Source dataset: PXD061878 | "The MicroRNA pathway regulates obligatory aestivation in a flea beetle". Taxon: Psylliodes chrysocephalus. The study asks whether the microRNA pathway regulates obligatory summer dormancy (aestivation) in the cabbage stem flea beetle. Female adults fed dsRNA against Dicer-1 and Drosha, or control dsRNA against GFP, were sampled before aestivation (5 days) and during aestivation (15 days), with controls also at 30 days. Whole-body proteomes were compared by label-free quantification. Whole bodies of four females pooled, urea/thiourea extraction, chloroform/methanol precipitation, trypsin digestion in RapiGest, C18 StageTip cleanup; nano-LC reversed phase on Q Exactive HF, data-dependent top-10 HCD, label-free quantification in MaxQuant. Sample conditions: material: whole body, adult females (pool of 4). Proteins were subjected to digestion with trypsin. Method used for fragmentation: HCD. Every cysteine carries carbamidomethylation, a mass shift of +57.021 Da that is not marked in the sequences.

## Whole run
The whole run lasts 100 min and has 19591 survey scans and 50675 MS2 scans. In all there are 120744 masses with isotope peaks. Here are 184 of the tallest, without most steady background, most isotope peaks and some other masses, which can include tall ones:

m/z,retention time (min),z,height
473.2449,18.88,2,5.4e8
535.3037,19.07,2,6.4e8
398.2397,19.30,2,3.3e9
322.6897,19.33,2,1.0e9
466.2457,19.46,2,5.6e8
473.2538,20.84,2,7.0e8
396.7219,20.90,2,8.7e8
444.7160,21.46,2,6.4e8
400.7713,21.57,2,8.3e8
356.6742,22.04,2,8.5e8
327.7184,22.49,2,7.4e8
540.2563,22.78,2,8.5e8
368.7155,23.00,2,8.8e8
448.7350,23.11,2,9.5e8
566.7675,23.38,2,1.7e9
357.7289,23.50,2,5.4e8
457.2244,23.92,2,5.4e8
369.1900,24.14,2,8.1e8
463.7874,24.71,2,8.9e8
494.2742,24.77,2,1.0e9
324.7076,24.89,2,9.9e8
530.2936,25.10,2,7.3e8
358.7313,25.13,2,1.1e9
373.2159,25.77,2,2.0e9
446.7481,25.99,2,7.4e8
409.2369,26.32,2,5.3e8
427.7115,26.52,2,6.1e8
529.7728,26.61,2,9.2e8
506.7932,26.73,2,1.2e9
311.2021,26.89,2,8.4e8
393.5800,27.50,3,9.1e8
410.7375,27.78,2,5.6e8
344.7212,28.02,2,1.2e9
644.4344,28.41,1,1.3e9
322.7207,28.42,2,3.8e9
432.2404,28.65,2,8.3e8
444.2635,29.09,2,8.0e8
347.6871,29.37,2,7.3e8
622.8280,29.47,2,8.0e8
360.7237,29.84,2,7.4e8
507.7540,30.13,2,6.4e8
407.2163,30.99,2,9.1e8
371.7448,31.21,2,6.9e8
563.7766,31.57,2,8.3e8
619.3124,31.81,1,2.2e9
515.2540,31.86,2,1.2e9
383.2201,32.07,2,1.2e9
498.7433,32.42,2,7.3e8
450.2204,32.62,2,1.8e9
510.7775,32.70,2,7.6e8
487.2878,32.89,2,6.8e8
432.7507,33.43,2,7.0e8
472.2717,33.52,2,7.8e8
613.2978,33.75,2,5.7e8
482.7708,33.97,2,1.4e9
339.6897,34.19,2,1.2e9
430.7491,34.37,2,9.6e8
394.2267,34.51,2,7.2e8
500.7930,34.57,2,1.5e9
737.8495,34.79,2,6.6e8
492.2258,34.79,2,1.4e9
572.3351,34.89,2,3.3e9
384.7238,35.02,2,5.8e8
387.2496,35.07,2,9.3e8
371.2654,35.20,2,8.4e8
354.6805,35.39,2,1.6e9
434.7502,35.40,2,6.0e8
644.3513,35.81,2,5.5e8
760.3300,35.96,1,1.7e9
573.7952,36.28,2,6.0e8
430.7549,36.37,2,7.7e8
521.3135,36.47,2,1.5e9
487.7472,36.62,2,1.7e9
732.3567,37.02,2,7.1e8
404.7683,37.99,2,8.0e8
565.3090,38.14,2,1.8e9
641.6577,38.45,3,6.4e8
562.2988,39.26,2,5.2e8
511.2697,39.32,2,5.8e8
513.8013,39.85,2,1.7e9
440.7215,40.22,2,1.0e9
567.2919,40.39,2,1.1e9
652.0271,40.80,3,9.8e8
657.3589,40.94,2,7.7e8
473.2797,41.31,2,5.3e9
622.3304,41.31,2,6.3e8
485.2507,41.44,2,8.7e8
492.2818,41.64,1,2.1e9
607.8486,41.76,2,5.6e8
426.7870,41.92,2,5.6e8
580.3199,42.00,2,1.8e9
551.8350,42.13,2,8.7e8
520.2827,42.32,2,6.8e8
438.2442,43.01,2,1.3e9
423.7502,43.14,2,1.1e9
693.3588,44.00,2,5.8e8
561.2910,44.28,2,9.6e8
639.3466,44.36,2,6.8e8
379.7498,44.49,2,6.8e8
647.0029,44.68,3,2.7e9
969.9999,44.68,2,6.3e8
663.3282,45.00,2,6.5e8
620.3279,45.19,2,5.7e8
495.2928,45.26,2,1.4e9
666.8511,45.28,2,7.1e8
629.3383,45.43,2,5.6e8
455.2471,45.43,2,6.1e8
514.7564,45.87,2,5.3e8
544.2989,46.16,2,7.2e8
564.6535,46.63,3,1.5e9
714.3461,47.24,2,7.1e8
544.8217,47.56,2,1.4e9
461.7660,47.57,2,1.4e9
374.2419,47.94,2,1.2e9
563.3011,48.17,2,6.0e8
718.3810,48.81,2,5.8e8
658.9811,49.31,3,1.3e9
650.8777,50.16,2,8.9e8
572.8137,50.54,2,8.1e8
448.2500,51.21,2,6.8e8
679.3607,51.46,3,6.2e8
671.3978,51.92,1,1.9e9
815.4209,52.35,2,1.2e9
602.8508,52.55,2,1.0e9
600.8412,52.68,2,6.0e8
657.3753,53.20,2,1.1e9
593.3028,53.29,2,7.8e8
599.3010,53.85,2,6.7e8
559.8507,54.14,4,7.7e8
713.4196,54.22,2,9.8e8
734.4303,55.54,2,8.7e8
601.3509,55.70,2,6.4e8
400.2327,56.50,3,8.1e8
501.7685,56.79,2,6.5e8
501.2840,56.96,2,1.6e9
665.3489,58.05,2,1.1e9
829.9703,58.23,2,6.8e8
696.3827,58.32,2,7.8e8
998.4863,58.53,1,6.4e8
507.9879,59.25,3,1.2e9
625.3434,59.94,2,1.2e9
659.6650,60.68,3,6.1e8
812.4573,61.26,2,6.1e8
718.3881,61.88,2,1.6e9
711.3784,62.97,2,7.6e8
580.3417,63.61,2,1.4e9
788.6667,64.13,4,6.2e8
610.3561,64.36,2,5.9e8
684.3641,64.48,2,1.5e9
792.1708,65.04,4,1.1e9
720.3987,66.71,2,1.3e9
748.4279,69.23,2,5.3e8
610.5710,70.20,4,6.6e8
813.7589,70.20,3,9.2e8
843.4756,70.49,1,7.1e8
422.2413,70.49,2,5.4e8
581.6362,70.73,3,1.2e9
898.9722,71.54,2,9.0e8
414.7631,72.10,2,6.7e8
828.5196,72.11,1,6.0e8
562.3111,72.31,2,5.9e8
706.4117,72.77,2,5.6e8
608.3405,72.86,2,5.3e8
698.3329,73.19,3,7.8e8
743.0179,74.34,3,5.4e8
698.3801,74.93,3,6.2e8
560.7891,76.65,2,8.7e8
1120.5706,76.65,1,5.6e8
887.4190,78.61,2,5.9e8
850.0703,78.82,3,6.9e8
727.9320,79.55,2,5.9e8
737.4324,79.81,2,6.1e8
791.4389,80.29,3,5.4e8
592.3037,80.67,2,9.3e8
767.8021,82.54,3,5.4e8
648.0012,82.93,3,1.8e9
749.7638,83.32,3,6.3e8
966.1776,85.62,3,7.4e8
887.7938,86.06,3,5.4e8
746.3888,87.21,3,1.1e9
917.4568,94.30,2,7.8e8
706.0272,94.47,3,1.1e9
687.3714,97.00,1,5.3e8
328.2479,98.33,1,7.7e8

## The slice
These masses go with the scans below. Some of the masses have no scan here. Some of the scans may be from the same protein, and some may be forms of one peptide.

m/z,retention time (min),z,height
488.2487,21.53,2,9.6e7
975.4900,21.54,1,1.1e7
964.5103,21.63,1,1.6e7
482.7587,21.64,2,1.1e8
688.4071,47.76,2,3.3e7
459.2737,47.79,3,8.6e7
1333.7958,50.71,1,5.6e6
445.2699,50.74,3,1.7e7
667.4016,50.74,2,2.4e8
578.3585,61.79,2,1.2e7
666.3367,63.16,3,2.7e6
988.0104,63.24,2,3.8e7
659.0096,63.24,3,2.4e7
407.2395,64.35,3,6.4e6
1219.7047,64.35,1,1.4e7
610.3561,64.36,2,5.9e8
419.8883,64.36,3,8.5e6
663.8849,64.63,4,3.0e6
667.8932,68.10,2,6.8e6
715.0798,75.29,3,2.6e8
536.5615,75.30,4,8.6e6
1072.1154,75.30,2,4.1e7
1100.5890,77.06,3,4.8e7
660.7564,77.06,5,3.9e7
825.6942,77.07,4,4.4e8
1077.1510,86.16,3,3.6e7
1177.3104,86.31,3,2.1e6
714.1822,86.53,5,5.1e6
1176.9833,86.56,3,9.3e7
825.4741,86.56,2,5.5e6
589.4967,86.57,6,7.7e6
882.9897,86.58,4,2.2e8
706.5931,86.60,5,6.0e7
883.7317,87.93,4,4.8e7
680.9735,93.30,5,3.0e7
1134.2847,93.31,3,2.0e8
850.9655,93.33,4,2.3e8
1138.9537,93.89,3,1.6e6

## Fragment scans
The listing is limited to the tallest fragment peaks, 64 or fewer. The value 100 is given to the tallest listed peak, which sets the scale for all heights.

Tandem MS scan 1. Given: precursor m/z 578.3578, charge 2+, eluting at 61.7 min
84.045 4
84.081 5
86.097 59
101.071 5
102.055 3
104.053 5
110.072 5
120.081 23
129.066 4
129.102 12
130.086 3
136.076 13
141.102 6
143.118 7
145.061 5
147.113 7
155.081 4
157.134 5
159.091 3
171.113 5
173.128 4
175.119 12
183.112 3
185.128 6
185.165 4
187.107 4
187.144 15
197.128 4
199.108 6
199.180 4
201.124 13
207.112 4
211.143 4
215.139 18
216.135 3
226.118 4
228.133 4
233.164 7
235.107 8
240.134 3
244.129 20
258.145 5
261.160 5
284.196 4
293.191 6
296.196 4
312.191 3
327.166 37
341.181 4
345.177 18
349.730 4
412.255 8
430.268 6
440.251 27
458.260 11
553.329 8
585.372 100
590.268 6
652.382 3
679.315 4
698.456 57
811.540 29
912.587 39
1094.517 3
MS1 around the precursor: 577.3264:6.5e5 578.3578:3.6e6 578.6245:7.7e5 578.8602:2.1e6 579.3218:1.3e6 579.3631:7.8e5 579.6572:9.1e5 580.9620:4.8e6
Assignment: SGVTIIPLLSR
Match confidence: near certain
Source protein: Malate dehydrogenase, mitochondrial (PSYICH_LOCUS1346, A0A9P0CJV0)
Explained peaks: 86.097 (imm(L/I)), 145.061 (b2), 173.128 (VT-CO internal), 175.119 (y1), 183.112 (VT-H2O internal), 187.144 (TI-CO internal), 197.128 (TI-H2O internal), 201.124 (VT internal), 211.143 (IP internal), 215.139 (TI internal), 216.135 (a3), 226.118 (b3-H2O), 240.134 (GVT-H2O internal), 244.129 (b3), 258.145 (GVT internal), 293.191 (y5(2+)), 327.166 (b4-H2O), 345.177 (b4), 349.730 (y6(2+)), 430.268 (a5), 440.251 (b5-H2O), 458.260 (b5), 553.329 (b6-H2O), 585.372 (y5), 698.456 (y6), 811.540 (y7), 912.587 (y8)

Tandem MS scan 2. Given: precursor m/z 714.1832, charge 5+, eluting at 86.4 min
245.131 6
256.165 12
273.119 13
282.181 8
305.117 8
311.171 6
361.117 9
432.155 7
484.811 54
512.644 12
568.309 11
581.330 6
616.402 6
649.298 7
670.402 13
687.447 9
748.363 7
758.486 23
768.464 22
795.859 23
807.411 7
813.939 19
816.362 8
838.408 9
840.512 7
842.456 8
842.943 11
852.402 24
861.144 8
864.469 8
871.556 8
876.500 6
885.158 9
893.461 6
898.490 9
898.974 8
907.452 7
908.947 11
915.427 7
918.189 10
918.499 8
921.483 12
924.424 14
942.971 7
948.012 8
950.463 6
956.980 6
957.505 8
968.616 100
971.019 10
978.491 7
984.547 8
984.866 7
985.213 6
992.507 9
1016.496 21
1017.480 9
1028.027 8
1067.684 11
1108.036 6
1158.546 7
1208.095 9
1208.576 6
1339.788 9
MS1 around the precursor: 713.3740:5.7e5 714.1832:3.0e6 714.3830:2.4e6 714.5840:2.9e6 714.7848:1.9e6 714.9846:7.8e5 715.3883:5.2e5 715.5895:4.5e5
Assignment: ALAECAAEVAPDALIGIITNPVNSAVPIAAEVLKK + a potassium ion in place of a proton (+37.956 Da) (site open)
Match confidence: toss-up
Source protein: Malate dehydrogenase, mitochondrial (PSYICH_LOCUS1346, A0A9P0CJV0), if the peptide is right
Explained peaks: 256.165 (b3), 273.119 (NSA internal), 282.181 (PIA internal), 311.171 (NPV internal), 361.117 (AEC internal), 432.155 (AECA internal), 484.811 (y9(2+)), 512.644 (y15(3+)), 568.309 (PVNSAV internal), 581.330 (PIAAEV internal), 616.402 (y5), 670.402 (y13(2+)), 687.447 (y6), 758.486 (y7), 768.464 (y15(2+)), 816.362 (b8), 861.144 (y25(3+)), 871.556 (y8), 915.427 (b9), 968.616 (y9), 984.547 (y29(3+)), 1067.684 (y10), 1339.788 (y13)

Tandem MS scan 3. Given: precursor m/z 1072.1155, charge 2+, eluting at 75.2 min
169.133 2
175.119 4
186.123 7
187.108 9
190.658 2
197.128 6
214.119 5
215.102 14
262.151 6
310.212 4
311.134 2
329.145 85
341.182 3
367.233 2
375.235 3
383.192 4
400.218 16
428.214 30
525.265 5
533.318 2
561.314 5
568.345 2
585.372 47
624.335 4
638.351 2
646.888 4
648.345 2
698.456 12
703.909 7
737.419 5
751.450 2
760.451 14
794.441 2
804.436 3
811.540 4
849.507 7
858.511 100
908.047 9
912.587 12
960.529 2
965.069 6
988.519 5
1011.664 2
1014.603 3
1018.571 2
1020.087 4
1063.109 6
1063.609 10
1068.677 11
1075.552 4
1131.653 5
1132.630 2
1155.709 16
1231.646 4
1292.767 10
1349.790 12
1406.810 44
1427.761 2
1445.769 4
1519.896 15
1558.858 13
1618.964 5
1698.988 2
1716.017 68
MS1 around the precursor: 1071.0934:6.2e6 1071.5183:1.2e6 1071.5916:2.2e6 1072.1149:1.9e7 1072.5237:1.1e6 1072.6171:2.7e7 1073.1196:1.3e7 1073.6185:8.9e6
Compared with scan 1, the neutral mass is about 987.52 Da heavier. Shared peaks include scan 1's y1, y5, y6, y7 and y8. Moved by the same mass: that scan's b3 to 1231.646 (b13 here), b5 to 1445.769 (b15 here).
Assignment: DVNVPVIGGHSGVTIIPLLSR
Match confidence: near certain
Source protein: Malate dehydrogenase, mitochondrial (PSYICH_LOCUS1346, A0A9P0CJV0)
Explained peaks: 169.133 (VP-CO internal), 175.119 (y1), 186.123 (VN-CO internal), 187.108 (a2), 197.128 (VP internal), 214.119 (VN internal), 215.102 (b2), 262.151 (y2), 310.212 (PVI internal), 311.134 (b3-H2O), 329.145 (b3), 367.233 (PVIG internal), 375.235 (y3), 400.218 (a4), 428.214 (b4), 525.265 (b5), 561.314 (PVIGGH internal), 568.345 (y5-NH3), 585.372 (y5), 624.335 (b6), 646.888 (y12(2+)), 698.456 (y6), 703.909 (y14(2+)), 737.419 (b7), 751.450 (y15-H2O(2+)), 760.451 (y15(2+)), 794.441 (b8), 811.540 (y7), 849.507 (y17-H2O(2+)), 858.511 (y17(2+)), 908.047 (y18(2+)), 912.587 (y8), 960.529 (a10), 965.069 (y19(2+)), 988.519 (b10), 1011.664 (y9), 1014.603 (y20(2+)), 1063.109 (prec-H2O(2+)), 1063.609 (prec-NH3(2+)), 1068.677 (y10), 1075.552 (b11), 1155.709 (y11), 1231.646 (b13), 1292.767 (y12), 1349.790 (y13), 1406.810 (y14), 1427.761 (b15-H2O), 1445.769 (b15), 1519.896 (y15), 1558.858 (b16), 1618.964 (y16), 1698.988 (y17-NH3), 1716.017 (y17)

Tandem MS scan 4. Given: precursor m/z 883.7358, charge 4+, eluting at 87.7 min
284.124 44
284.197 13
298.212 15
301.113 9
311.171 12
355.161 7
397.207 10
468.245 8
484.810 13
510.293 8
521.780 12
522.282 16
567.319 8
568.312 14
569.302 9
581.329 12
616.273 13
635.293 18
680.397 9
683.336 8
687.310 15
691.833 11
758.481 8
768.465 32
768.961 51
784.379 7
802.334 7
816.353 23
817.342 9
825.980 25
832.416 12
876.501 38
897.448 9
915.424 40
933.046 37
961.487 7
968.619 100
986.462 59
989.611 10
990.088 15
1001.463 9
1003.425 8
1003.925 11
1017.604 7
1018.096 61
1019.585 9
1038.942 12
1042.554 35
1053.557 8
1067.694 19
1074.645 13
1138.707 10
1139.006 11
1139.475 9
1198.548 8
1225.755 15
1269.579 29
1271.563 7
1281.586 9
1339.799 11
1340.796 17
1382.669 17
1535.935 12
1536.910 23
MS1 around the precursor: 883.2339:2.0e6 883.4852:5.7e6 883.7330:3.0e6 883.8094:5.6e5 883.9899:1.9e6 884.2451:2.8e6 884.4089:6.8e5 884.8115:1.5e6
Assignment: ALAECAAEVAPDALIGIITNPVN(+0.98)SAVPIAAEVLKK at M+2
Match confidence: likely
Alternative assignments: ALAECAAEVAPDALIGIITN(+0.98)PVNSAVPIAAEVLKK at M+2 (long shot)
Source protein: Malate dehydrogenase, mitochondrial (PSYICH_LOCUS1346, A0A9P0CJV0)
Explained peaks, taking the likeliest candidate: 284.124 (APD internal), 284.197 (LIG internal), 298.212 (ALI internal), 311.171 (NPV internal), 355.161 (APDA internal), 397.207 (EVAP internal), 484.810 (y9(2+)), 510.293 (PDALI internal), 567.319 (PDALIG internal), 581.329 (PIAAEV internal), 616.273 (b6), 687.310 (b7), 758.481 (y7), 768.961 (y15(2+)), 816.353 (b8), 825.980 (y16(2+)), 876.501 (y17(2+)), 915.424 (b9), 933.046 (y18(2+)), 968.619 (y9), 986.462 (b10), 1018.096 (y20(2+)), 1067.694 (y10), 1074.645 (y21(2+)), 1138.707 (y11), 1198.548 (b12), 1225.755 (y12), 1269.579 (b13), 1340.796 (y13), 1382.669 (b14), 1536.910 (y15)

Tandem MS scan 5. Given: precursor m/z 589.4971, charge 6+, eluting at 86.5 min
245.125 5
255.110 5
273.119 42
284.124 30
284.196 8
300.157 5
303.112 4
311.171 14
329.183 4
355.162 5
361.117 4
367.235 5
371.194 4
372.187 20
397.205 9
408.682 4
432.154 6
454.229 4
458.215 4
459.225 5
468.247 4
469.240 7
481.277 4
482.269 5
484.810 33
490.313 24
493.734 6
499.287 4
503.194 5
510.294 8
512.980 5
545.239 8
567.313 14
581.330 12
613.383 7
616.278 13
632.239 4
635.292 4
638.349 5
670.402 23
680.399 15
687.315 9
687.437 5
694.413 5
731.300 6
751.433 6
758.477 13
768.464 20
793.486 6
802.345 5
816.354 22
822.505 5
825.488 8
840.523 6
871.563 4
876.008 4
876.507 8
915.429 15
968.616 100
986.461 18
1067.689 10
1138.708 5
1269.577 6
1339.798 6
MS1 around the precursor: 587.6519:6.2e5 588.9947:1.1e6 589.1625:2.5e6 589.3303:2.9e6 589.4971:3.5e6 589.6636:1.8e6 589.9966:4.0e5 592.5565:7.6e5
Assignment: ALAECAAEVAPDALIGIITNPVNSAVPIAAEVLKK at M+3
Match confidence: near certain
Source protein: Malate dehydrogenase, mitochondrial (PSYICH_LOCUS1346, A0A9P0CJV0)
Explained peaks: 255.110 (NSA-H2O internal), 273.119 (NSA internal), 284.124 (APD internal), 284.196 (LIG internal), 300.157 (AEV internal), 303.112 (CAA internal), 311.171 (NPV internal), 329.183 (ITN internal), 355.162 (APDA internal), 361.117 (AEC internal), 371.194 (AAEV internal), 372.187 (VNSA internal), 432.154 (AECA internal), 469.240 (PVNSA internal), 484.810 (y9(2+)), 510.294 (PDALI internal), 545.239 (b5), 567.313 (PDALIG internal), 581.330 (PIAAEV internal), 613.383 (y12(2+)), 616.278 (b6), 670.402 (y13(2+)), 687.315 (b7), 687.437 (y6), 758.477 (y7), 768.464 (y15(2+)), 816.354 (b8), 825.488 (y16(2+)), 871.563 (y8), 876.008 (y17(2+)), 876.507 (y17(2+) 13C), 915.429 (b9), 968.616 (y9), 986.461 (b10), 1067.689 (y10), 1138.708 (y11), 1269.577 (b13), 1339.798 (y13)

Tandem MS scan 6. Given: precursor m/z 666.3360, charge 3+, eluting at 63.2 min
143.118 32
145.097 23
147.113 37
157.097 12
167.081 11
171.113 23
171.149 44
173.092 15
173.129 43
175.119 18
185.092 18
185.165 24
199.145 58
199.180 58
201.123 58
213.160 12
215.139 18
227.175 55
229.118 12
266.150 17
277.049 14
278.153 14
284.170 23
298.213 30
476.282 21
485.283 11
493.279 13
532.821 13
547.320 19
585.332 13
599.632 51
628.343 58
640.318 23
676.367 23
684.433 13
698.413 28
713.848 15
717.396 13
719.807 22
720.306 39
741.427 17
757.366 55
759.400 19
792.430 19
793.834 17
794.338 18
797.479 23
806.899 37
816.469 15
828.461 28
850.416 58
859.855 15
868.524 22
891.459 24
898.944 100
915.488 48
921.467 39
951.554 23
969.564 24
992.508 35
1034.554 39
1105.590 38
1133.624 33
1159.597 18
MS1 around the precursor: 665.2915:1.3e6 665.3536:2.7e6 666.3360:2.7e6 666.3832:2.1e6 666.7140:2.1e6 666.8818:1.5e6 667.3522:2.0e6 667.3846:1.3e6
Assignment: VTPSVSFPQDQLEALTSR, carrying a sodium ion in place of a proton (+21.982 Da) at an undetermined site
Match confidence: very likely
Source protein: Malate dehydrogenase, mitochondrial (PSYICH_LOCUS1346, A0A9P0CJV0)
Explained peaks: 173.129 (a2), 175.119 (y1), 201.123 (b2), 476.282 (y4), 547.320 (y5), 599.632 (y16(3+)), 640.318 (y11(2+)), 676.367 (y6), 713.848 (y12(2+)), 757.366 (y13(2+)), 806.899 (y14(2+)), 850.416 (y15(2+)), 898.944 (y16(2+))

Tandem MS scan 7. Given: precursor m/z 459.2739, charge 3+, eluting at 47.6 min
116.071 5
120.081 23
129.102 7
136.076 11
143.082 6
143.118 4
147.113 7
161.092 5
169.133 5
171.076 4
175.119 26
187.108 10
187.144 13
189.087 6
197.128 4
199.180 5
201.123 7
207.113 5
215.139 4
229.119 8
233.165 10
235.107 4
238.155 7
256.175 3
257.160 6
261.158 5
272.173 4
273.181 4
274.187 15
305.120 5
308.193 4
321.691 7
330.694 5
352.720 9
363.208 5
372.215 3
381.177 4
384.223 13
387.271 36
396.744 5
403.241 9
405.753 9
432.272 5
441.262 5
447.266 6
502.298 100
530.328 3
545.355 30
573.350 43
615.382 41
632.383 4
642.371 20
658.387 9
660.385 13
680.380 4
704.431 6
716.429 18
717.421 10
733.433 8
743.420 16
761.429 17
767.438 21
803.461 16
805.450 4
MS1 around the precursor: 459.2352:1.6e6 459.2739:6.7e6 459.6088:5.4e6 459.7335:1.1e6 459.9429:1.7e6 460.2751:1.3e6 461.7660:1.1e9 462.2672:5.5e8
Assignment: RVFGISTLDIVR
Match confidence: near certain
Source protein: Malate dehydrogenase, mitochondrial (PSYICH_LOCUS1346, A0A9P0CJV0)
Explained peaks: 120.081 (b2-NH3(2+)), 161.092 (ST-CO internal), 171.076 (ST-H2O internal), 175.119 (y1), 187.144 (TL-CO internal), 189.087 (ST internal), 197.128 (TL-H2O internal), 201.123 (IS internal), 215.139 (TL internal), 229.119 (LD internal), 256.175 (b2), 257.160 (y2-NH3), 274.187 (y2), 308.193 (y5(2+)), 321.691 (b6-H2O(2+)), 330.694 (b6(2+)), 372.215 (b7-H2O(2+)), 387.271 (y3), 403.241 (b3), 502.298 (y4), 545.355 (a5), 573.350 (b5), 615.382 (y5), 632.383 (a6), 642.371 (b6-H2O), 660.385 (b6), 716.429 (y6), 733.433 (a7), 743.420 (b7-H2O), 761.429 (b7), 803.461 (y7)

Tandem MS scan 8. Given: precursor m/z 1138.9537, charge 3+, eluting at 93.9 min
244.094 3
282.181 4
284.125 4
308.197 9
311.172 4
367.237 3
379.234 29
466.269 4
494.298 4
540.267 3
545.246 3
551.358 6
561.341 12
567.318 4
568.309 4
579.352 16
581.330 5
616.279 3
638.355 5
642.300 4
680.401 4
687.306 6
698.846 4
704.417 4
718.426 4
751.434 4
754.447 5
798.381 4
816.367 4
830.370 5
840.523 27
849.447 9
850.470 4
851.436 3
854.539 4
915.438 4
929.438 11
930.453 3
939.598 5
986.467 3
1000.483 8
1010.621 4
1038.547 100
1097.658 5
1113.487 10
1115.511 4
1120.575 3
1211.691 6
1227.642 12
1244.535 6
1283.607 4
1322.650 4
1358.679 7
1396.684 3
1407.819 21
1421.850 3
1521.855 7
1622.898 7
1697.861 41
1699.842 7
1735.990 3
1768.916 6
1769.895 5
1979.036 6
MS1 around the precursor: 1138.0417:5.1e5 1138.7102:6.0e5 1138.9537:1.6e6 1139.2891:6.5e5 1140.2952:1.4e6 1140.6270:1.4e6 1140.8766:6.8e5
Assignment: ALAECAAE(+14.02)VAPDALIGIITNPVNSAVPIAAEVLK
Match confidence: very likely
Source protein: Malate dehydrogenase, mitochondrial (PSYICH_LOCUS1346, A0A9P0CJV0)
Explained peaks: 282.181 (PIA internal), 284.125 (APD internal), 311.172 (NPV internal), 545.246 (b5), 567.318 (PDALIG internal), 568.309 (PVNSAV internal), 581.330 (PIAAEV internal), 616.279 (b6), 687.306 (b7), 704.417 (y14(2+)), 830.370 (b8), 840.523 (y8), 929.438 (b9), 939.598 (y9), 1000.483 (b10), 1010.621 (y10), 1097.658 (y11), 1211.691 (y12), 1283.607 (b13), 1396.684 (b14), 1407.819 (y14), 1521.855 (y15), 1622.898 (y16), 1735.990 (y17)

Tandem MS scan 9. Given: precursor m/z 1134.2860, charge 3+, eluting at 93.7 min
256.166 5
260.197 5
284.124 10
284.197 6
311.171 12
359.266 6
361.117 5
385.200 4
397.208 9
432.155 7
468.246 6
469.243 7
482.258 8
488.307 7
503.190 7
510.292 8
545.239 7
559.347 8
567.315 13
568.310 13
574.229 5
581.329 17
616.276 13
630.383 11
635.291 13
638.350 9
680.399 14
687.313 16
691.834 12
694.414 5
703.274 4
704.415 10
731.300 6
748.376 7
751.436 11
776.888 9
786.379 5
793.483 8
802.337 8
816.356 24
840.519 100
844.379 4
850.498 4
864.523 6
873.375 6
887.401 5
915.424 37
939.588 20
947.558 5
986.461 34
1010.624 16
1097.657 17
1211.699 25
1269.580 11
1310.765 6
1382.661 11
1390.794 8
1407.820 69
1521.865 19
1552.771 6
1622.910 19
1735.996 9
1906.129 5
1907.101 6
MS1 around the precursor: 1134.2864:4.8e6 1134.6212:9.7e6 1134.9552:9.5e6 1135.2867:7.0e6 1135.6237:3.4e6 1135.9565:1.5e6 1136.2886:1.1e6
Against scan 8, the neutral mass is about 14.00 Da lighter. Shared peaks include scan 8's y10, y11, y12, y14, y14(2+), y15, y16 and y17. Shifted by that mass: that scan's b8 to 816.356, b9 to 915.424, b10 to 986.461, b13 to 1269.580, b14 to 1382.661.
Assignment: ALAECAAEVAPDALIGIITNPVNSAVPIAAEVLK
Match confidence: near certain
Source protein: Malate dehydrogenase, mitochondrial (PSYICH_LOCUS1346, A0A9P0CJV0)
Explained peaks: 256.166 (b3), 260.197 (y2), 284.124 (APD internal), 284.197 (LIG internal), 311.171 (NPV internal), 359.266 (y3), 361.117 (AEC internal), 397.208 (EVAP internal), 432.155 (AECA internal), 469.243 (PVNSA internal), 482.258 (PIAAE internal), 488.307 (y4), 510.292 (PDALI internal), 545.239 (b5), 559.347 (y5), 567.315 (PDALIG internal), 568.310 (PVNSAV internal), 581.329 (PIAAEV internal), 616.276 (b6), 630.383 (y6), 687.313 (b7), 704.415 (y14(2+)), 816.356 (b8), 840.519 (y8), 915.424 (b9), 939.588 (y9), 986.461 (b10), 1010.624 (y10), 1097.657 (y11), 1211.699 (y12), 1269.580 (b13), 1310.765 (y13), 1382.661 (b14), 1390.794 (y14-NH3), 1407.820 (y14), 1521.865 (y15), 1552.771 (b16), 1622.910 (y16), 1735.996 (y17)

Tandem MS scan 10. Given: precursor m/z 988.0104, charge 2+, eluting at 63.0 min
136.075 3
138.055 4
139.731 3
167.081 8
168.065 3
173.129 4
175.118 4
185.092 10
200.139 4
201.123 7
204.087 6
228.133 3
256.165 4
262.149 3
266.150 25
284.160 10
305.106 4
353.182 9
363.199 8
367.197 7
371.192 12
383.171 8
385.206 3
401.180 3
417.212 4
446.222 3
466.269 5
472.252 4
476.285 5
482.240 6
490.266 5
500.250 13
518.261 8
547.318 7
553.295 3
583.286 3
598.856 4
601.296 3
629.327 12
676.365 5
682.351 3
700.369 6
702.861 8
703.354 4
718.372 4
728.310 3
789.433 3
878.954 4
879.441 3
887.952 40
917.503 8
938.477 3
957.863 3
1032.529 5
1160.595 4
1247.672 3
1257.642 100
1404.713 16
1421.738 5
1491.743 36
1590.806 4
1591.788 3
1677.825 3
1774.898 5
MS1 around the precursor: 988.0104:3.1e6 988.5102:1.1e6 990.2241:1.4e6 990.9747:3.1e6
Relative to scan 6, the neutral mass is about 21.98 Da lighter. The peaks in common include that scan's b2, y1, y4, y5 and y6. Moved by the same mass, divided by the ion's charge: scan 6's y11(2+) to 629.327, y12(2+) to 702.861, y16(2+) to 887.952.
Assignment: VTPSVSFPQDQLEALTSR
Match confidence: near certain
Source protein: Malate dehydrogenase, mitochondrial (PSYICH_LOCUS1346, A0A9P0CJV0)
Explained peaks: 167.081 (PS-H2O internal), 173.129 (a2), 175.118 (y1), 185.092 (PS internal), 201.123 (b2), 262.149 (y2), 266.150 (PSV-H2O internal), 284.160 (PSV internal), 353.182 (QLE-H2O internal), 363.199 (y3), 367.197 (b4-H2O), 371.192 (QLE internal), 385.206 (b4), 466.269 (b5-H2O), 476.285 (y4), 518.261 (PSVSF internal), 547.318 (y5), 553.295 (b6-H2O), 629.327 (y11(2+)), 676.365 (y6), 700.369 (b7-H2O), 702.861 (y12(2+)), 718.372 (b7), 789.433 (y7), 878.954 (y16-H2O(2+)), 879.441 (y16-NH3(2+)), 887.952 (y16(2+)), 917.503 (y8), 938.477 (y17(2+)), 1032.529 (y9), 1160.595 (y10), 1257.642 (y11), 1404.713 (y12), 1491.743 (y13), 1590.806 (y14), 1677.825 (y15), 1774.898 (y16)

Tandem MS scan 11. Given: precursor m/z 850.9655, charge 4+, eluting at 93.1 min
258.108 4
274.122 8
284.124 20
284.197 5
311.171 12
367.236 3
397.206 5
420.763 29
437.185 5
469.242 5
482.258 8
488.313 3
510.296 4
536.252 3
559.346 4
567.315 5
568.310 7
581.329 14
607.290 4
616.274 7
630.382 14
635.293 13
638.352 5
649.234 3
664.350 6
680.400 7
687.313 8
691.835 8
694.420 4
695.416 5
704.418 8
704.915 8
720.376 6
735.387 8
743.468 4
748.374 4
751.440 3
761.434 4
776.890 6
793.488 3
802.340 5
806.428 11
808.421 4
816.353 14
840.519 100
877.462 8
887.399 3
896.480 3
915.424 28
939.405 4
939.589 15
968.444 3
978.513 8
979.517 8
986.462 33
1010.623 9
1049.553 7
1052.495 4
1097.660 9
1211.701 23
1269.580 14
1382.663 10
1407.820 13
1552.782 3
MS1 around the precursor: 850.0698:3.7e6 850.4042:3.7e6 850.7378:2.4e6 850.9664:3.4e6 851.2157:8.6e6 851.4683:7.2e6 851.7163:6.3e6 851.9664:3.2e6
Same neutral mass as scan 9, in a different charge state. The peaks in common include scan 9's y6, y8, y9, y10, y11, y12, y14 and y14(2+).
Assignment: ALAECAAEVAPDALIGIITNPVNSAVPIAAEVLK
Match confidence: near certain
Source protein: Malate dehydrogenase, mitochondrial (PSYICH_LOCUS1346, A0A9P0CJV0)
Explained peaks: 284.124 (APD internal), 284.197 (LIG internal), 311.171 (NPV internal), 397.206 (EVAP internal), 420.763 (y8(2+)), 469.242 (PVNSA internal), 482.258 (PIAAE internal), 488.313 (y4), 510.296 (PDALI internal), 559.346 (y5), 567.315 (PDALIG internal), 568.310 (PVNSAV internal), 581.329 (PIAAEV internal), 616.274 (b6), 630.382 (y6), 687.313 (b7), 695.416 (y14-H2O(2+)), 704.418 (y14(2+)), 704.915 (y14(2+) 13C), 743.468 (y7), 761.434 (y15(2+)), 816.353 (b8), 840.519 (y8), 915.424 (b9), 939.589 (y9), 968.444 (b10-H2O), 986.462 (b10), 1010.623 (y10), 1097.660 (y11), 1211.701 (y12), 1269.580 (b13), 1382.663 (b14), 1407.820 (y14), 1552.782 (b16)

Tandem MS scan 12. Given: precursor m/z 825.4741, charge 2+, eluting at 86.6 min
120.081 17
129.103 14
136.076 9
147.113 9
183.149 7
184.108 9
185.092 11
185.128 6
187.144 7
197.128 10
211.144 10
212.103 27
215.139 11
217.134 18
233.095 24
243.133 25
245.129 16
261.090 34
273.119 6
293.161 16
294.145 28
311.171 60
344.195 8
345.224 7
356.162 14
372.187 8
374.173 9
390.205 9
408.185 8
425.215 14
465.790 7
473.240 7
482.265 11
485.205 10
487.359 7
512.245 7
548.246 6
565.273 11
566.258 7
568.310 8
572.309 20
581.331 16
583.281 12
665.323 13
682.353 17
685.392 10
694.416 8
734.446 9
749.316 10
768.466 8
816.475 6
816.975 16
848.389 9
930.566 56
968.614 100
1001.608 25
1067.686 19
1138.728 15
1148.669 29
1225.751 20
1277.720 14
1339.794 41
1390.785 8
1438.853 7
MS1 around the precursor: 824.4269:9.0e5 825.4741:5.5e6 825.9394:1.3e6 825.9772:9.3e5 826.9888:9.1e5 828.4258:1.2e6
Assignment: NPVNSAVPIAAEVLKK
Match confidence: very likely
Source protein: Malate dehydrogenase, mitochondrial (PSYICH_LOCUS1346, A0A9P0CJV0)
Explained peaks: 129.103 (y1-H2O), 147.113 (y1), 183.149 (PI-CO internal), 184.108 (a2), 185.128 (IA internal), 197.128 (PV internal), 211.144 (PI internal), 212.103 (b2), 273.119 (NSA internal), 293.161 (b3-H2O), 294.145 (b3-NH3), 311.171 (b3), 372.187 (VNSA internal), 408.185 (b4-NH3), 425.215 (b4), 487.359 (y4), 512.245 (b5), 565.273 (b6-H2O), 566.258 (b6-NH3), 568.310 (PVNSAV internal), 581.331 (PIAAEV internal), 583.281 (b6), 665.323 (b7-NH3), 682.353 (b7), 768.466 (y15(2+)), 816.475 (prec-H2O(2+)), 816.975 (prec-NH3(2+)), 968.614 (y9), 1067.686 (y10), 1138.728 (y11), 1225.751 (y12), 1339.794 (y13), 1438.853 (y14)

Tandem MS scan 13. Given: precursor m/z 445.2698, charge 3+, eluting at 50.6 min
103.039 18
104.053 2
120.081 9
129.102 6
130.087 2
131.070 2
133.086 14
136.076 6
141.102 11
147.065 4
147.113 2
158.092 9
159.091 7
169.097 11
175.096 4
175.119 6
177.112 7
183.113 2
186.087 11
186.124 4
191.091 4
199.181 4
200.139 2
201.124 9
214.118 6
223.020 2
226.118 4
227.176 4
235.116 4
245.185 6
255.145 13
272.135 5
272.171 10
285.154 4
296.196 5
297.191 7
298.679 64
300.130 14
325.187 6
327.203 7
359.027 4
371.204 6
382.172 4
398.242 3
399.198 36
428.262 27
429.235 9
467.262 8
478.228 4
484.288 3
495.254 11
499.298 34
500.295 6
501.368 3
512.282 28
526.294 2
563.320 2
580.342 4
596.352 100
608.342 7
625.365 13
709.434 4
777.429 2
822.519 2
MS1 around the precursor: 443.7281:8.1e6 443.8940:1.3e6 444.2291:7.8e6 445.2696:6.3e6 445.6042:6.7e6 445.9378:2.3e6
Assignment: NANVIIIPAGVPR
Match confidence: near certain
Source protein: Malate dehydrogenase, mitochondrial (PSYICH_LOCUS1346, A0A9P0CJV0)
Explained peaks: 141.102 (PA-CO internal), 158.092 (a2), 169.097 (PA internal), 175.119 (y1), 186.087 (b2), 186.124 (y3(2+)), 199.181 (II-CO internal), 214.118 (NV internal), 226.118 (PAG internal), 227.176 (II internal), 255.145 (y2-NH3), 272.135 (a3), 272.171 (y2), 285.154 (ANV internal), 298.679 (y6(2+)), 300.130 (b3), 325.187 (PAGV internal), 327.203 (NVI internal), 371.204 (a4), 382.172 (b4-NH3), 398.242 (ANVI internal), 399.198 (b4), 428.262 (y4), 484.288 (a5), 495.254 (b5-NH3), 499.298 (y5), 512.282 (b5), 596.352 (y6), 608.342 (b6-NH3), 625.365 (b6), 709.434 (y7), 822.519 (y8)

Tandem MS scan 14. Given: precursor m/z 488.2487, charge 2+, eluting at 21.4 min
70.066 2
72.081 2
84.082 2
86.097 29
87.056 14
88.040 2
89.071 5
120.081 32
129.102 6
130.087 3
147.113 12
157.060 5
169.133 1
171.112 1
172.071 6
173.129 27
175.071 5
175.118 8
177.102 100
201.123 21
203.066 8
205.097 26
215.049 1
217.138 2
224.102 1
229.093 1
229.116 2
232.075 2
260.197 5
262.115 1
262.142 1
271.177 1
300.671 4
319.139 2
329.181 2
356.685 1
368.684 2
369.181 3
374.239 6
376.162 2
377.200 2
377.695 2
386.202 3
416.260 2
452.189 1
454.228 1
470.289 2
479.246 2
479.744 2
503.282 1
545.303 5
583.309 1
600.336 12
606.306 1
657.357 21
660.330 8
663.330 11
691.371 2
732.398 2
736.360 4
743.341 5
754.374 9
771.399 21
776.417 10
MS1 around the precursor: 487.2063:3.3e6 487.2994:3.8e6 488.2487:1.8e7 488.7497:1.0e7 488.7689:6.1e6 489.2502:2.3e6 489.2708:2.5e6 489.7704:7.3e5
Assignment: GFNGPENLK
Match confidence: near certain
Source protein: Malate dehydrogenase, mitochondrial (PSYICH_LOCUS1346, A0A9P0CJV0)
Explained peaks: 70.066 (imm(P)), 84.082 (imm(K-NH3)), 86.097 (imm(L/I)), 87.056 (imm(N)), 120.081 (imm(F)), 129.102 (y1-H2O), 130.087 (y1-NH3), 147.113 (y1), 172.071 (NG internal), 177.102 (a2), 205.097 (b2), 260.197 (y2), 300.671 (y5(2+)), 319.139 (b3), 329.181 (y6(2+)), 374.239 (y3), 376.162 (b4), 377.200 (y7-H2O(2+)), 377.695 (y7-NH3(2+)), 386.202 (y7(2+)), 454.228 (PENL internal), 479.246 (prec-H2O(2+)), 479.744 (prec-H2O(2+) 13C), 503.282 (y4), 583.309 (y5-NH3), 600.336 (y5), 657.357 (y6), 754.374 (y7-NH3), 771.399 (y7)

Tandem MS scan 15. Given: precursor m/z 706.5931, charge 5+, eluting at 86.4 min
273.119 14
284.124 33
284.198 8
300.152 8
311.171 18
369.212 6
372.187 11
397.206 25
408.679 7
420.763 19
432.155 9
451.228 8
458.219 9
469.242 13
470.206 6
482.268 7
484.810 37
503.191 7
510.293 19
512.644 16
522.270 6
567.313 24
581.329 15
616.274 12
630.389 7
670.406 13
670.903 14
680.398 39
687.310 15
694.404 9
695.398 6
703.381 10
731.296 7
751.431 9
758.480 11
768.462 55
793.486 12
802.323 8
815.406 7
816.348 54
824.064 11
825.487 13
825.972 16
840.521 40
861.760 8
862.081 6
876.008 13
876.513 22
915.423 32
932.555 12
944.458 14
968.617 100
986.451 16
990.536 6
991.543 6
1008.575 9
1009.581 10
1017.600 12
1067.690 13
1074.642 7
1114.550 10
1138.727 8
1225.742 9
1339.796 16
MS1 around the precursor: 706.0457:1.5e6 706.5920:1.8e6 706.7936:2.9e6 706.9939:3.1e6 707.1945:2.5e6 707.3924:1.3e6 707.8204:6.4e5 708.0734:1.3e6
Against scan 9, this peptide measures about 128.09 Da heavier. Recurring here: that scan's b6, b7, b8, b9 and b10. Shifted by that mass: scan 9's y6 to 758.480 (y7 here), y8 to 968.617 (y9 here), y9 to 1067.690 (y10 here), y10 to 1138.727 (y11 here), y11 to 1225.742 (y12 here).
Assignment: ALAECAAEVAPDALIGIITNPVNSAVPIAAEVLKK
Match confidence: very likely
Source protein: Malate dehydrogenase, mitochondrial (PSYICH_LOCUS1346, A0A9P0CJV0)
Explained peaks: 273.119 (NSA internal), 284.124 (APD internal), 284.198 (LIG internal), 311.171 (NPV internal), 372.187 (VNSA internal), 397.206 (EVAP internal), 432.155 (AECA internal), 469.242 (PVNSA internal), 484.810 (y9(2+)), 510.293 (PDALI internal), 512.644 (y15(3+)), 567.313 (PDALIG internal), 581.329 (PIAAEV internal), 616.274 (b6), 670.406 (y13(2+)), 670.903 (y13(2+) 13C), 687.310 (b7), 758.480 (y7), 768.462 (y15(2+)), 816.348 (b8), 825.487 (y16(2+)), 876.008 (y17(2+)), 876.513 (y17(2+) 13C), 915.423 (b9), 932.555 (y18(2+)), 968.617 (y9), 986.451 (b10), 1017.600 (y20(2+)), 1067.690 (y10), 1138.727 (y11), 1225.742 (y12), 1339.796 (y13)

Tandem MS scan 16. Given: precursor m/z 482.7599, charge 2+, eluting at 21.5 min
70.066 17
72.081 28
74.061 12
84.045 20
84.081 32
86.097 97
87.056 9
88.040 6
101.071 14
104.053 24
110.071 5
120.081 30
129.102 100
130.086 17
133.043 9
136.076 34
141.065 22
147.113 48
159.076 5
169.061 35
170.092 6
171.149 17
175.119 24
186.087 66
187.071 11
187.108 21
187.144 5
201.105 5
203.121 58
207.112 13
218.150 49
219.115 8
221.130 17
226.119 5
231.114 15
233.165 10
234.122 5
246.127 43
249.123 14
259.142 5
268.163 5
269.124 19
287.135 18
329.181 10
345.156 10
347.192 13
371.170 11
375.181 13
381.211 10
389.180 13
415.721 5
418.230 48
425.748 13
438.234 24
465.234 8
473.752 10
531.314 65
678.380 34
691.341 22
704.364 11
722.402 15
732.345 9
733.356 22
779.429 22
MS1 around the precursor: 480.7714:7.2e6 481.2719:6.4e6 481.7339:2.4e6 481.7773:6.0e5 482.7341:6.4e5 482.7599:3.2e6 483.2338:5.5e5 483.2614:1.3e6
Assignment: ANTFIAEAK
Match confidence: near certain
Source protein: Malate dehydrogenase, mitochondrial (PSYICH_LOCUS1346, A0A9P0CJV0)
Explained peaks: 74.061 (imm(T)), 84.045 (imm(E-H2O)), 84.081 (imm(K-NH3)), 86.097 (imm(L/I)), 87.056 (imm(N)), 120.081 (imm(F)), 129.102 (y1-H2O), 130.086 (y1-NH3), 147.113 (y1), 169.061 (b2-NH3), 186.087 (b2), 201.105 (y4-NH3(2+)), 218.150 (y2), 221.130 (TF-CO internal), 231.114 (TF-H2O internal), 249.123 (TF internal), 259.142 (a3), 269.124 (b3-H2O), 287.135 (b3), 329.181 (y3-H2O), 347.192 (y3), 381.211 (y7-H2O(2+)), 418.230 (y4), 438.234 (y8-H2O(2+)), 473.752 (prec-H2O(2+)), 531.314 (y5), 678.380 (y6), 779.429 (y7)

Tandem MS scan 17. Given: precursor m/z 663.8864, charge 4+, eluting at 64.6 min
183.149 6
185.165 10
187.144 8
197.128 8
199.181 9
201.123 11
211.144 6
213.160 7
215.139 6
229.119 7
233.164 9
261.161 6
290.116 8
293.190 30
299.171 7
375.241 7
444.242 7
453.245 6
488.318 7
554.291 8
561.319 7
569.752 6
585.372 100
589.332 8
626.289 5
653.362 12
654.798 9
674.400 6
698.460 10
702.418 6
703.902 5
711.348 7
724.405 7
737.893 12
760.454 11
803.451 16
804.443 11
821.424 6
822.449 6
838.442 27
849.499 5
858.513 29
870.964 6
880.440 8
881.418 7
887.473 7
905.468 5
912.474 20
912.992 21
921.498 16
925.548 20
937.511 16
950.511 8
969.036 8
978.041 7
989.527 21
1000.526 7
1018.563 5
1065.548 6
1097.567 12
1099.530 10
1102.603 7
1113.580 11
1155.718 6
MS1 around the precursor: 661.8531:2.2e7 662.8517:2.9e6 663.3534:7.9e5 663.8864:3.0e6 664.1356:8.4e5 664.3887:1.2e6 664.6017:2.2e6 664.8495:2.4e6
Relative to scan 3, this peptide measures about 509.30 Da heavier. Recurring here: scan 3's y3, y5, y6, y11, y14(2+), y15(2+) and y17(2+). Moved by the same mass: that scan's b2 to 724.405 (b7 here), b3 to 838.442 (b8 here), b4 to 937.511 (b9 here).
Assignment: GLNPKDVNVPVIGGHSGVTIIPLLSR
Match confidence: near certain
Source protein: Malate dehydrogenase, mitochondrial (PSYICH_LOCUS1346, A0A9P0CJV0)
Explained peaks: 183.149 (IP-CO internal), 185.165 (VI-CO internal), 187.144 (TI-CO internal), 197.128 (VP internal), 201.123 (VT internal), 211.144 (IP internal), 213.160 (VI internal), 215.139 (TI internal), 293.190 (y5(2+)), 375.241 (y3), 488.318 (y4), 554.291 (PKDVN internal), 561.319 (PVIGGH internal), 585.372 (y5), 653.362 (PKDVNV internal), 698.460 (y6), 703.902 (y14(2+)), 724.405 (b7), 760.454 (y15(2+)), 821.424 (b17(2+)), 838.442 (b8), 849.499 (y17-H2O(2+)), 858.513 (y17(2+)), 870.964 (b18(2+)), 912.474 (b19-H2O(2+)), 912.992 (b19-NH3(2+)), 921.498 (b19(2+)), 937.511 (b9), 969.036 (b20-H2O(2+)), 978.041 (b20(2+)), 1155.718 (y11)

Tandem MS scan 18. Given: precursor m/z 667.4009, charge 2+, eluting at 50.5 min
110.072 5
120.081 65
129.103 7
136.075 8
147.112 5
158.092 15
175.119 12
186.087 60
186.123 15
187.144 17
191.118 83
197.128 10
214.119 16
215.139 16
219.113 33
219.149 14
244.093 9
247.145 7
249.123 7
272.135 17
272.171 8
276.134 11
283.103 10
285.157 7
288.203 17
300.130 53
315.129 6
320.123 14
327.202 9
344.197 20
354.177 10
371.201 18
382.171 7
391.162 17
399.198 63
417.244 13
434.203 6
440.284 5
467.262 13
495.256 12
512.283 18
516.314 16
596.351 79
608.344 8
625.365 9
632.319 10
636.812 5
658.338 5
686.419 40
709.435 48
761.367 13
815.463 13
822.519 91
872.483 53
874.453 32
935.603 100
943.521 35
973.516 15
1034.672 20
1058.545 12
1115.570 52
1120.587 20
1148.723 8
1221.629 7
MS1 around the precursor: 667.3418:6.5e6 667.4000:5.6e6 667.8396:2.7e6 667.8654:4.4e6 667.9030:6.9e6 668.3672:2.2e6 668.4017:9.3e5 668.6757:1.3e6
Same neutral mass as scan 13, in a different charge state and at about the same time. Recurring here: that scan's b4, b5, b6, y1, y2, y6, y7 and y8.
Assignment: NANVIIIPAGVPR
Match confidence: near certain
Source protein: Malate dehydrogenase, mitochondrial (PSYICH_LOCUS1346, A0A9P0CJV0)
Explained peaks: 158.092 (a2), 175.119 (y1), 186.087 (b2), 186.123 (NV-CO internal), 197.128 (VP internal), 214.119 (NV internal), 272.135 (a3), 272.171 (y2), 283.103 (b3-NH3), 285.157 (ANV internal), 300.130 (b3), 327.202 (NVI internal), 371.201 (a4), 382.171 (b4-NH3), 399.198 (b4), 440.284 (NVII internal), 495.256 (b5-NH3), 512.283 (b5), 596.351 (y6), 608.344 (b6-NH3), 625.365 (b6), 709.435 (y7), 822.519 (y8), 935.603 (y9), 1034.672 (y10), 1148.723 (y11)
Another precursor seems to contribute: AFGDAGEGLVELR/2 at m/z 667.34, with 219.113 (b2), 276.134 (b3), 288.203 (y2), 391.162 (b4), 417.244 (y3), 516.314 (y4), 686.419 (y6), 815.463 (y7), 872.483 (y8), 943.521 (y9), 1058.545 (y10), 1115.570 (y11)

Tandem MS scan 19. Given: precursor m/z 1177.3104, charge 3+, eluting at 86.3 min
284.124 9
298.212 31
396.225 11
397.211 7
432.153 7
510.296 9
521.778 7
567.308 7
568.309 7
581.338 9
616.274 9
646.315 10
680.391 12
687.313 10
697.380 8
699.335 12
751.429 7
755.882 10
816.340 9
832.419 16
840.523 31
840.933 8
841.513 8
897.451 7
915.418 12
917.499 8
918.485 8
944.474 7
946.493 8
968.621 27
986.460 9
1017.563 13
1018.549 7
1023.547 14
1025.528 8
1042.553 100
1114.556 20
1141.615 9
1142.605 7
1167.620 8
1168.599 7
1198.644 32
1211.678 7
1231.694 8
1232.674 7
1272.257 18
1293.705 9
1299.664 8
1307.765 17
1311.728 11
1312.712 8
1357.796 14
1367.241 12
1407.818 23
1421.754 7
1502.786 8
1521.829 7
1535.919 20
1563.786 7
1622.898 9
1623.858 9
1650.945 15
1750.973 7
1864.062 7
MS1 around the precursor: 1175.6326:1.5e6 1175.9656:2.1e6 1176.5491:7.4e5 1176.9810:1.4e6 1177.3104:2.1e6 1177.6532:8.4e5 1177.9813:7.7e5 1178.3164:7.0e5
Assignment: ALAECAAEVAPDALIGIITN(+0.98)PVNSAVPIAAEVLKK
Match confidence: long shot
Alternative assignments: ALAECAAEVAPDALIGIITNPVNSAVPIAAEVLKK at M+1 (long shot)
The extra dalton could be deamidation or an isotope peak.
Source protein: Malate dehydrogenase, mitochondrial (PSYICH_LOCUS1346, A0A9P0CJV0), if the peptide is right
Explained peaks, taking the likeliest candidate: 616.274 (b6), 687.313 (b7), 816.340 (b8), 915.418 (b9), 968.621 (y9), 986.460 (b10), 1357.796 (y27(2+)), 1535.919 (y15), 1650.945 (y16)

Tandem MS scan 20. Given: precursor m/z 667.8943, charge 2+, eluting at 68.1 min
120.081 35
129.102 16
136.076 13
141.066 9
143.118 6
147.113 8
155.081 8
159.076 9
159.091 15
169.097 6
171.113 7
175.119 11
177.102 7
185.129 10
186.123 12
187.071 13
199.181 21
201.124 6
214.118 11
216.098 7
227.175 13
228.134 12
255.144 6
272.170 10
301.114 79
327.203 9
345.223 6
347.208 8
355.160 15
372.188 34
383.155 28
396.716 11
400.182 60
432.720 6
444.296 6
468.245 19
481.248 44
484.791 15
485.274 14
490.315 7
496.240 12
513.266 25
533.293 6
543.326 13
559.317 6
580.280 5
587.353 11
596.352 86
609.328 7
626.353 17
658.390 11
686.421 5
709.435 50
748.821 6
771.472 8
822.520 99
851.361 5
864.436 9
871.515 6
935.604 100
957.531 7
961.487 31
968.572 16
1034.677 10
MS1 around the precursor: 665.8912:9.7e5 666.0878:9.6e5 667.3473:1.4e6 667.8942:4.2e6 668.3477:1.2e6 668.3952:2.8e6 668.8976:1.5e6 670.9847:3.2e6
Against scan 13, the neutral mass is about 0.99 Da heavier. The peaks in common include that scan's y1, y2, y6, y7 and y8. Shifted by that mass: scan 13's b2 to 187.071, b3 to 301.114, b4 to 400.182, b5 to 513.266, b6 to 626.353.
Assignment: N(+0.98)ANVIIIPAGVPR
Match confidence: very likely
Source protein: Malate dehydrogenase, mitochondrial (PSYICH_LOCUS1346, A0A9P0CJV0)
Explained peaks: 159.076 (a2), 169.097 (PA internal), 175.119 (y1), 186.123 (NV-CO internal), 187.071 (b2), 199.181 (II-CO internal), 214.118 (NV internal), 227.175 (II internal), 228.134 (AGV internal), 255.144 (y2-NH3), 272.170 (y2), 301.114 (b3), 327.203 (NVI internal), 372.188 (a4), 383.155 (b4-NH3), 400.182 (b4), 485.274 (a5), 496.240 (b5-NH3), 513.266 (b5), 596.352 (y6), 609.328 (b6-NH3), 626.353 (b6), 709.435 (y7), 822.520 (y8), 935.604 (y9), 1034.677 (y10)

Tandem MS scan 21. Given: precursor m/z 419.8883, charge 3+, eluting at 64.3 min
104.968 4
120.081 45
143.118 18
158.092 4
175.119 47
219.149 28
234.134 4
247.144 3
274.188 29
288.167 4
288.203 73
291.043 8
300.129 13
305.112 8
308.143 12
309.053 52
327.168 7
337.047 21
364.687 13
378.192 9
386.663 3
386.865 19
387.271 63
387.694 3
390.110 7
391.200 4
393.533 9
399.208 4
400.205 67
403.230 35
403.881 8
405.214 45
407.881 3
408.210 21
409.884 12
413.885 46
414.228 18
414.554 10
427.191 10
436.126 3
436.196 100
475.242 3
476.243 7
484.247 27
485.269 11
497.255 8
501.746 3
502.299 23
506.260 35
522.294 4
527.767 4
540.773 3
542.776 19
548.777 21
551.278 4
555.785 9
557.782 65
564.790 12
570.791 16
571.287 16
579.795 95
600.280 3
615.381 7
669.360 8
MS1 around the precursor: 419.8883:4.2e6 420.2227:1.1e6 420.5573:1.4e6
Compared with scan 7, the neutral mass is about 118.16 Da lighter. The peaks in common include scan 7's y1, y2 and y3.
Assignment: VFGISTLDIVR with a calcium ion in place of two protons (+37.947 Da) (unlocalised)
Match confidence: very likely
Source protein: Malate dehydrogenase, mitochondrial (PSYICH_LOCUS1346, A0A9P0CJV0)
Explained peaks: 120.081 (imm(F)), 158.092 (y1-NH3), 175.119 (y1), 219.149 (a2), 247.144 (b2), 274.188 (y2), 327.168 (y5(2+)), 386.865 (y10(3+)), 387.271 (y3), 405.214 (FGIS internal), 413.885 (prec-H2O(3+)), 497.255 (y9-H2O(2+)), 506.260 (y9(2+)), 570.791 (y10-H2O(2+)), 571.287 (y10-NH3(2+)), 579.795 (y10(2+))

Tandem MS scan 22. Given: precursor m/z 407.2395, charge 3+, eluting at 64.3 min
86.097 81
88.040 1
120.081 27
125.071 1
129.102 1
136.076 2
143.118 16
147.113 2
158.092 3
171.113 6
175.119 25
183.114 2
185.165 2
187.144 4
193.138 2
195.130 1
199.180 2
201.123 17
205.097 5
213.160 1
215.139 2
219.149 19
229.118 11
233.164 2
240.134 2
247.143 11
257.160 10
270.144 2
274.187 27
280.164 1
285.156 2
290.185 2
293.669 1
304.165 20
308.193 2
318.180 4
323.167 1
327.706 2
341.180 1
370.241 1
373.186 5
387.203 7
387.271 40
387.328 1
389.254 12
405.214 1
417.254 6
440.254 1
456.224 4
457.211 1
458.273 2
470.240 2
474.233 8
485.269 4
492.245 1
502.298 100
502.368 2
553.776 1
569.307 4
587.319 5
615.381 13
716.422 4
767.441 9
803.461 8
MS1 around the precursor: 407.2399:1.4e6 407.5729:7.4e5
Relative to scan 21, the neutral mass is about 37.95 Da lighter. The peaks in common include that scan's b2, y1, y2 and y3. Shifted by that mass, divided by the ion's charge: that scan's y5(2+) to 308.193.
Assignment: VFGISTLDIVR
Match confidence: near certain
Source protein: Malate dehydrogenase, mitochondrial (PSYICH_LOCUS1346, A0A9P0CJV0)
Explained peaks: 86.097 (imm(L/I)), 88.040 (imm(D)), 120.081 (imm(F)), 143.118 (GI-CO internal), 158.092 (y1-NH3), 171.113 (GI internal), 175.119 (y1), 183.114 (IS-H2O internal), 185.165 (IV-CO internal), 187.144 (TL-CO internal), 201.123 (IS internal), 205.097 (FG internal), 213.160 (IV internal), 215.139 (TL internal), 219.149 (a2), 229.118 (LD internal), 247.143 (b2), 257.160 (y2-NH3), 274.187 (y2), 304.165 (b3), 308.193 (y5(2+)), 318.180 (FGI internal), 370.241 (y3-NH3), 387.271 (y3), 405.214 (FGIS internal), 485.269 (y4-NH3), 502.298 (y4), 587.319 (b6-H2O), 615.381 (y5), 716.422 (y6), 803.461 (y7)

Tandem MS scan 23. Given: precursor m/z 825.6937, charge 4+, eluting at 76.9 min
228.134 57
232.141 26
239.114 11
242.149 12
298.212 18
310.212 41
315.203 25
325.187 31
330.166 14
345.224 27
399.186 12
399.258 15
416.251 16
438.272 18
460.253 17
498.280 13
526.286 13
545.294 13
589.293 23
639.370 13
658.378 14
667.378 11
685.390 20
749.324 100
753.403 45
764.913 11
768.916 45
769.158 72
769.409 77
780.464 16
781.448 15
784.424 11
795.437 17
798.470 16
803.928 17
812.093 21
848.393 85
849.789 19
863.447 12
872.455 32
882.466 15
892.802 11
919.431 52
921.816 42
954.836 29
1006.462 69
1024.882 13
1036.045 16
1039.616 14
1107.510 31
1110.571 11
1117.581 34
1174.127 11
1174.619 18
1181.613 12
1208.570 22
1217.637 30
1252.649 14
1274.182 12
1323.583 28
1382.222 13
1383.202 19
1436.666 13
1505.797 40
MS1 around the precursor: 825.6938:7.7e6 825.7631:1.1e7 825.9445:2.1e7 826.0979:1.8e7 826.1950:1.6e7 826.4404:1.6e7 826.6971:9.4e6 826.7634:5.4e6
Assignment: INPLVSELSLYDLVHTPGVAADLSHIETPAK
Match confidence: near certain
Source protein: Malate dehydrogenase, mitochondrial (PSYICH_LOCUS1346, A0A9P0CJV0)
Explained peaks: 228.134 (b2), 242.149 (VAA internal), 310.212 (PLV internal), 315.203 (y3), 325.187 (b3), 330.166 (SEL internal), 399.186 (ETPA internal), 416.251 (y4), 438.272 (b4), 498.280 (y9(2+)), 526.286 (PLVSE internal), 545.294 (y5), 639.370 (PLVSEL internal), 658.378 (y6), 768.916 (y29(4+)), 795.437 (y7), 803.928 (y16(2+)), 812.093 (y23(3+)), 849.789 (y24(3+)), 863.447 (y17-H2O(2+)), 872.455 (y17(2+)), 882.466 (y8), 892.802 (y25(3+)), 921.816 (y26(3+)), 954.836 (y27(3+)), 1024.882 (y29(3+)), 1036.045 (y20(2+)), 1110.571 (y10), 1117.581 (y21(2+)), 1174.127 (y22(2+)), 1174.619 (y22(2+) 13C), 1181.613 (y11), 1217.637 (y23(2+)), 1252.649 (y12), 1274.182 (y24(2+)), 1382.222 (y26(2+)), 1505.797 (y15)

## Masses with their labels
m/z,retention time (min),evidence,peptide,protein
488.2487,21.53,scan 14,GFNGPENLK,"Malate dehydrogenase, mitochondrial (A0A9P0CJV0)"
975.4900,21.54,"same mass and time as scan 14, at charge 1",GFNGPENLK,"Malate dehydrogenase, mitochondrial (A0A9P0CJV0)"
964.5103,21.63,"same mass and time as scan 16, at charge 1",ANTFIAEAK,"Malate dehydrogenase, mitochondrial (A0A9P0CJV0)"
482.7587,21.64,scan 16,ANTFIAEAK,"Malate dehydrogenase, mitochondrial (A0A9P0CJV0)"
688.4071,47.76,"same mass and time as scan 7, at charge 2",RVFGISTLDIVR,"Malate dehydrogenase, mitochondrial (A0A9P0CJV0)"
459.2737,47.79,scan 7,RVFGISTLDIVR,"Malate dehydrogenase, mitochondrial (A0A9P0CJV0)"
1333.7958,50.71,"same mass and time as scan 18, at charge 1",NANVIIIPAGVPR,"Malate dehydrogenase, mitochondrial (A0A9P0CJV0)"
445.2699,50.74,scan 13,NANVIIIPAGVPR,"Malate dehydrogenase, mitochondrial (A0A9P0CJV0)"
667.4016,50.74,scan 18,NANVIIIPAGVPR,"Malate dehydrogenase, mitochondrial (A0A9P0CJV0)"
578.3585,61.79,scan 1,SGVTIIPLLSR,"Malate dehydrogenase, mitochondrial (A0A9P0CJV0)"
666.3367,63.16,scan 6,VTPSVSFPQDQLEALTSR + a sodium ion in place of a proton (+21.982 Da) (site open),"Malate dehydrogenase, mitochondrial (A0A9P0CJV0)"
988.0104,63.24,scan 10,VTPSVSFPQDQLEALTSR,"Malate dehydrogenase, mitochondrial (A0A9P0CJV0)"
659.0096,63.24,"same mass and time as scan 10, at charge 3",VTPSVSFPQDQLEALTSR,"Malate dehydrogenase, mitochondrial (A0A9P0CJV0)"
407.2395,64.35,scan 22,VFGISTLDIVR,"Malate dehydrogenase, mitochondrial (A0A9P0CJV0)"
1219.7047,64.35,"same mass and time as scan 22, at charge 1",VFGISTLDIVR,"Malate dehydrogenase, mitochondrial (A0A9P0CJV0)"
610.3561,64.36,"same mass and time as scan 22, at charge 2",VFGISTLDIVR,"Malate dehydrogenase, mitochondrial (A0A9P0CJV0)"
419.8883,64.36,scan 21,"VFGISTLDIVR and a calcium ion in place of two protons (+37.947 Da), position not fixed by the fragments","Malate dehydrogenase, mitochondrial (A0A9P0CJV0)"
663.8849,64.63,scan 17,GLNPKDVNVPVIGGHSGVTIIPLLSR,"Malate dehydrogenase, mitochondrial (A0A9P0CJV0)"
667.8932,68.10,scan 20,N(+0.98)ANVIIIPAGVPR,"Malate dehydrogenase, mitochondrial (A0A9P0CJV0)"
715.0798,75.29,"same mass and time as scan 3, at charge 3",DVNVPVIGGHSGVTIIPLLSR,"Malate dehydrogenase, mitochondrial (A0A9P0CJV0)"
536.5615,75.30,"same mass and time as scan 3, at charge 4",DVNVPVIGGHSGVTIIPLLSR,"Malate dehydrogenase, mitochondrial (A0A9P0CJV0)"
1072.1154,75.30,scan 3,DVNVPVIGGHSGVTIIPLLSR,"Malate dehydrogenase, mitochondrial (A0A9P0CJV0)"
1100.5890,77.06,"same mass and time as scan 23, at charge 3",INPLVSELSLYDLVHTPGVAADLSHIETPAK,"Malate dehydrogenase, mitochondrial (A0A9P0CJV0)"
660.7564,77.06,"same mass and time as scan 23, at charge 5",INPLVSELSLYDLVHTPGVAADLSHIETPAK,"Malate dehydrogenase, mitochondrial (A0A9P0CJV0)"
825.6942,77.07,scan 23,INPLVSELSLYDLVHTPGVAADLSHIETPAK,"Malate dehydrogenase, mitochondrial (A0A9P0CJV0)"
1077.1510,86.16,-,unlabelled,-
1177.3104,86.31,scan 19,ALAECAAEVAPDALIGIITN(+0.98)PVNSAVPIAAEVLKK (only a guess),"Malate dehydrogenase, mitochondrial (A0A9P0CJV0), if the peptide is right"
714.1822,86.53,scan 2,"ALAECAAEVAPDALIGIITNPVNSAVPIAAEVLKK, carrying a potassium ion in place of a proton (+37.956 Da) at an undetermined site (only a guess)","Malate dehydrogenase, mitochondrial (A0A9P0CJV0), if the peptide is right"
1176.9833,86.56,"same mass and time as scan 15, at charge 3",ALAECAAEVAPDALIGIITNPVNSAVPIAAEVLKK,"Malate dehydrogenase, mitochondrial (A0A9P0CJV0)"
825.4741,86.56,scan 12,NPVNSAVPIAAEVLKK,"Malate dehydrogenase, mitochondrial (A0A9P0CJV0)"
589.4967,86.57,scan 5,ALAECAAEVAPDALIGIITNPVNSAVPIAAEVLKK at M+3,"Malate dehydrogenase, mitochondrial (A0A9P0CJV0)"
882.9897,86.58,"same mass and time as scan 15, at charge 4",ALAECAAEVAPDALIGIITNPVNSAVPIAAEVLKK,"Malate dehydrogenase, mitochondrial (A0A9P0CJV0)"
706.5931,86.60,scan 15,ALAECAAEVAPDALIGIITNPVNSAVPIAAEVLKK,"Malate dehydrogenase, mitochondrial (A0A9P0CJV0)"
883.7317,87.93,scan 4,ALAECAAEVAPDALIGIITNPVN(+0.98)SAVPIAAEVLKK at M+2 (uncertain),"Malate dehydrogenase, mitochondrial (A0A9P0CJV0)"
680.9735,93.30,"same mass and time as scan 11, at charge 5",ALAECAAEVAPDALIGIITNPVNSAVPIAAEVLK,"Malate dehydrogenase, mitochondrial (A0A9P0CJV0)"
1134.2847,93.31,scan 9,ALAECAAEVAPDALIGIITNPVNSAVPIAAEVLK,"Malate dehydrogenase, mitochondrial (A0A9P0CJV0)"
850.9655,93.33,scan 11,ALAECAAEVAPDALIGIITNPVNSAVPIAAEVLK,"Malate dehydrogenase, mitochondrial (A0A9P0CJV0)"
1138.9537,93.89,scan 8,ALAECAAE(+14.02)VAPDALIGIITNPVNSAVPIAAEVLK,"Malate dehydrogenase, mitochondrial (A0A9P0CJV0)"

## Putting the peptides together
- Scans 1, 3, 4, 5, 6, 7, 8, 9, 10, 11, 12, 13, 14, 15, 16, 17, 18, 20, 21, 22 and 23: 13 peptides of Malate dehydrogenase, mitochondrial (PSYICH_LOCUS1346, A0A9P0CJV0). These scans cover residues 45-75, 78-86, 91-103, 122-156 and 164-228 of its 335 residues. Scans 2 and 19 may belong here too.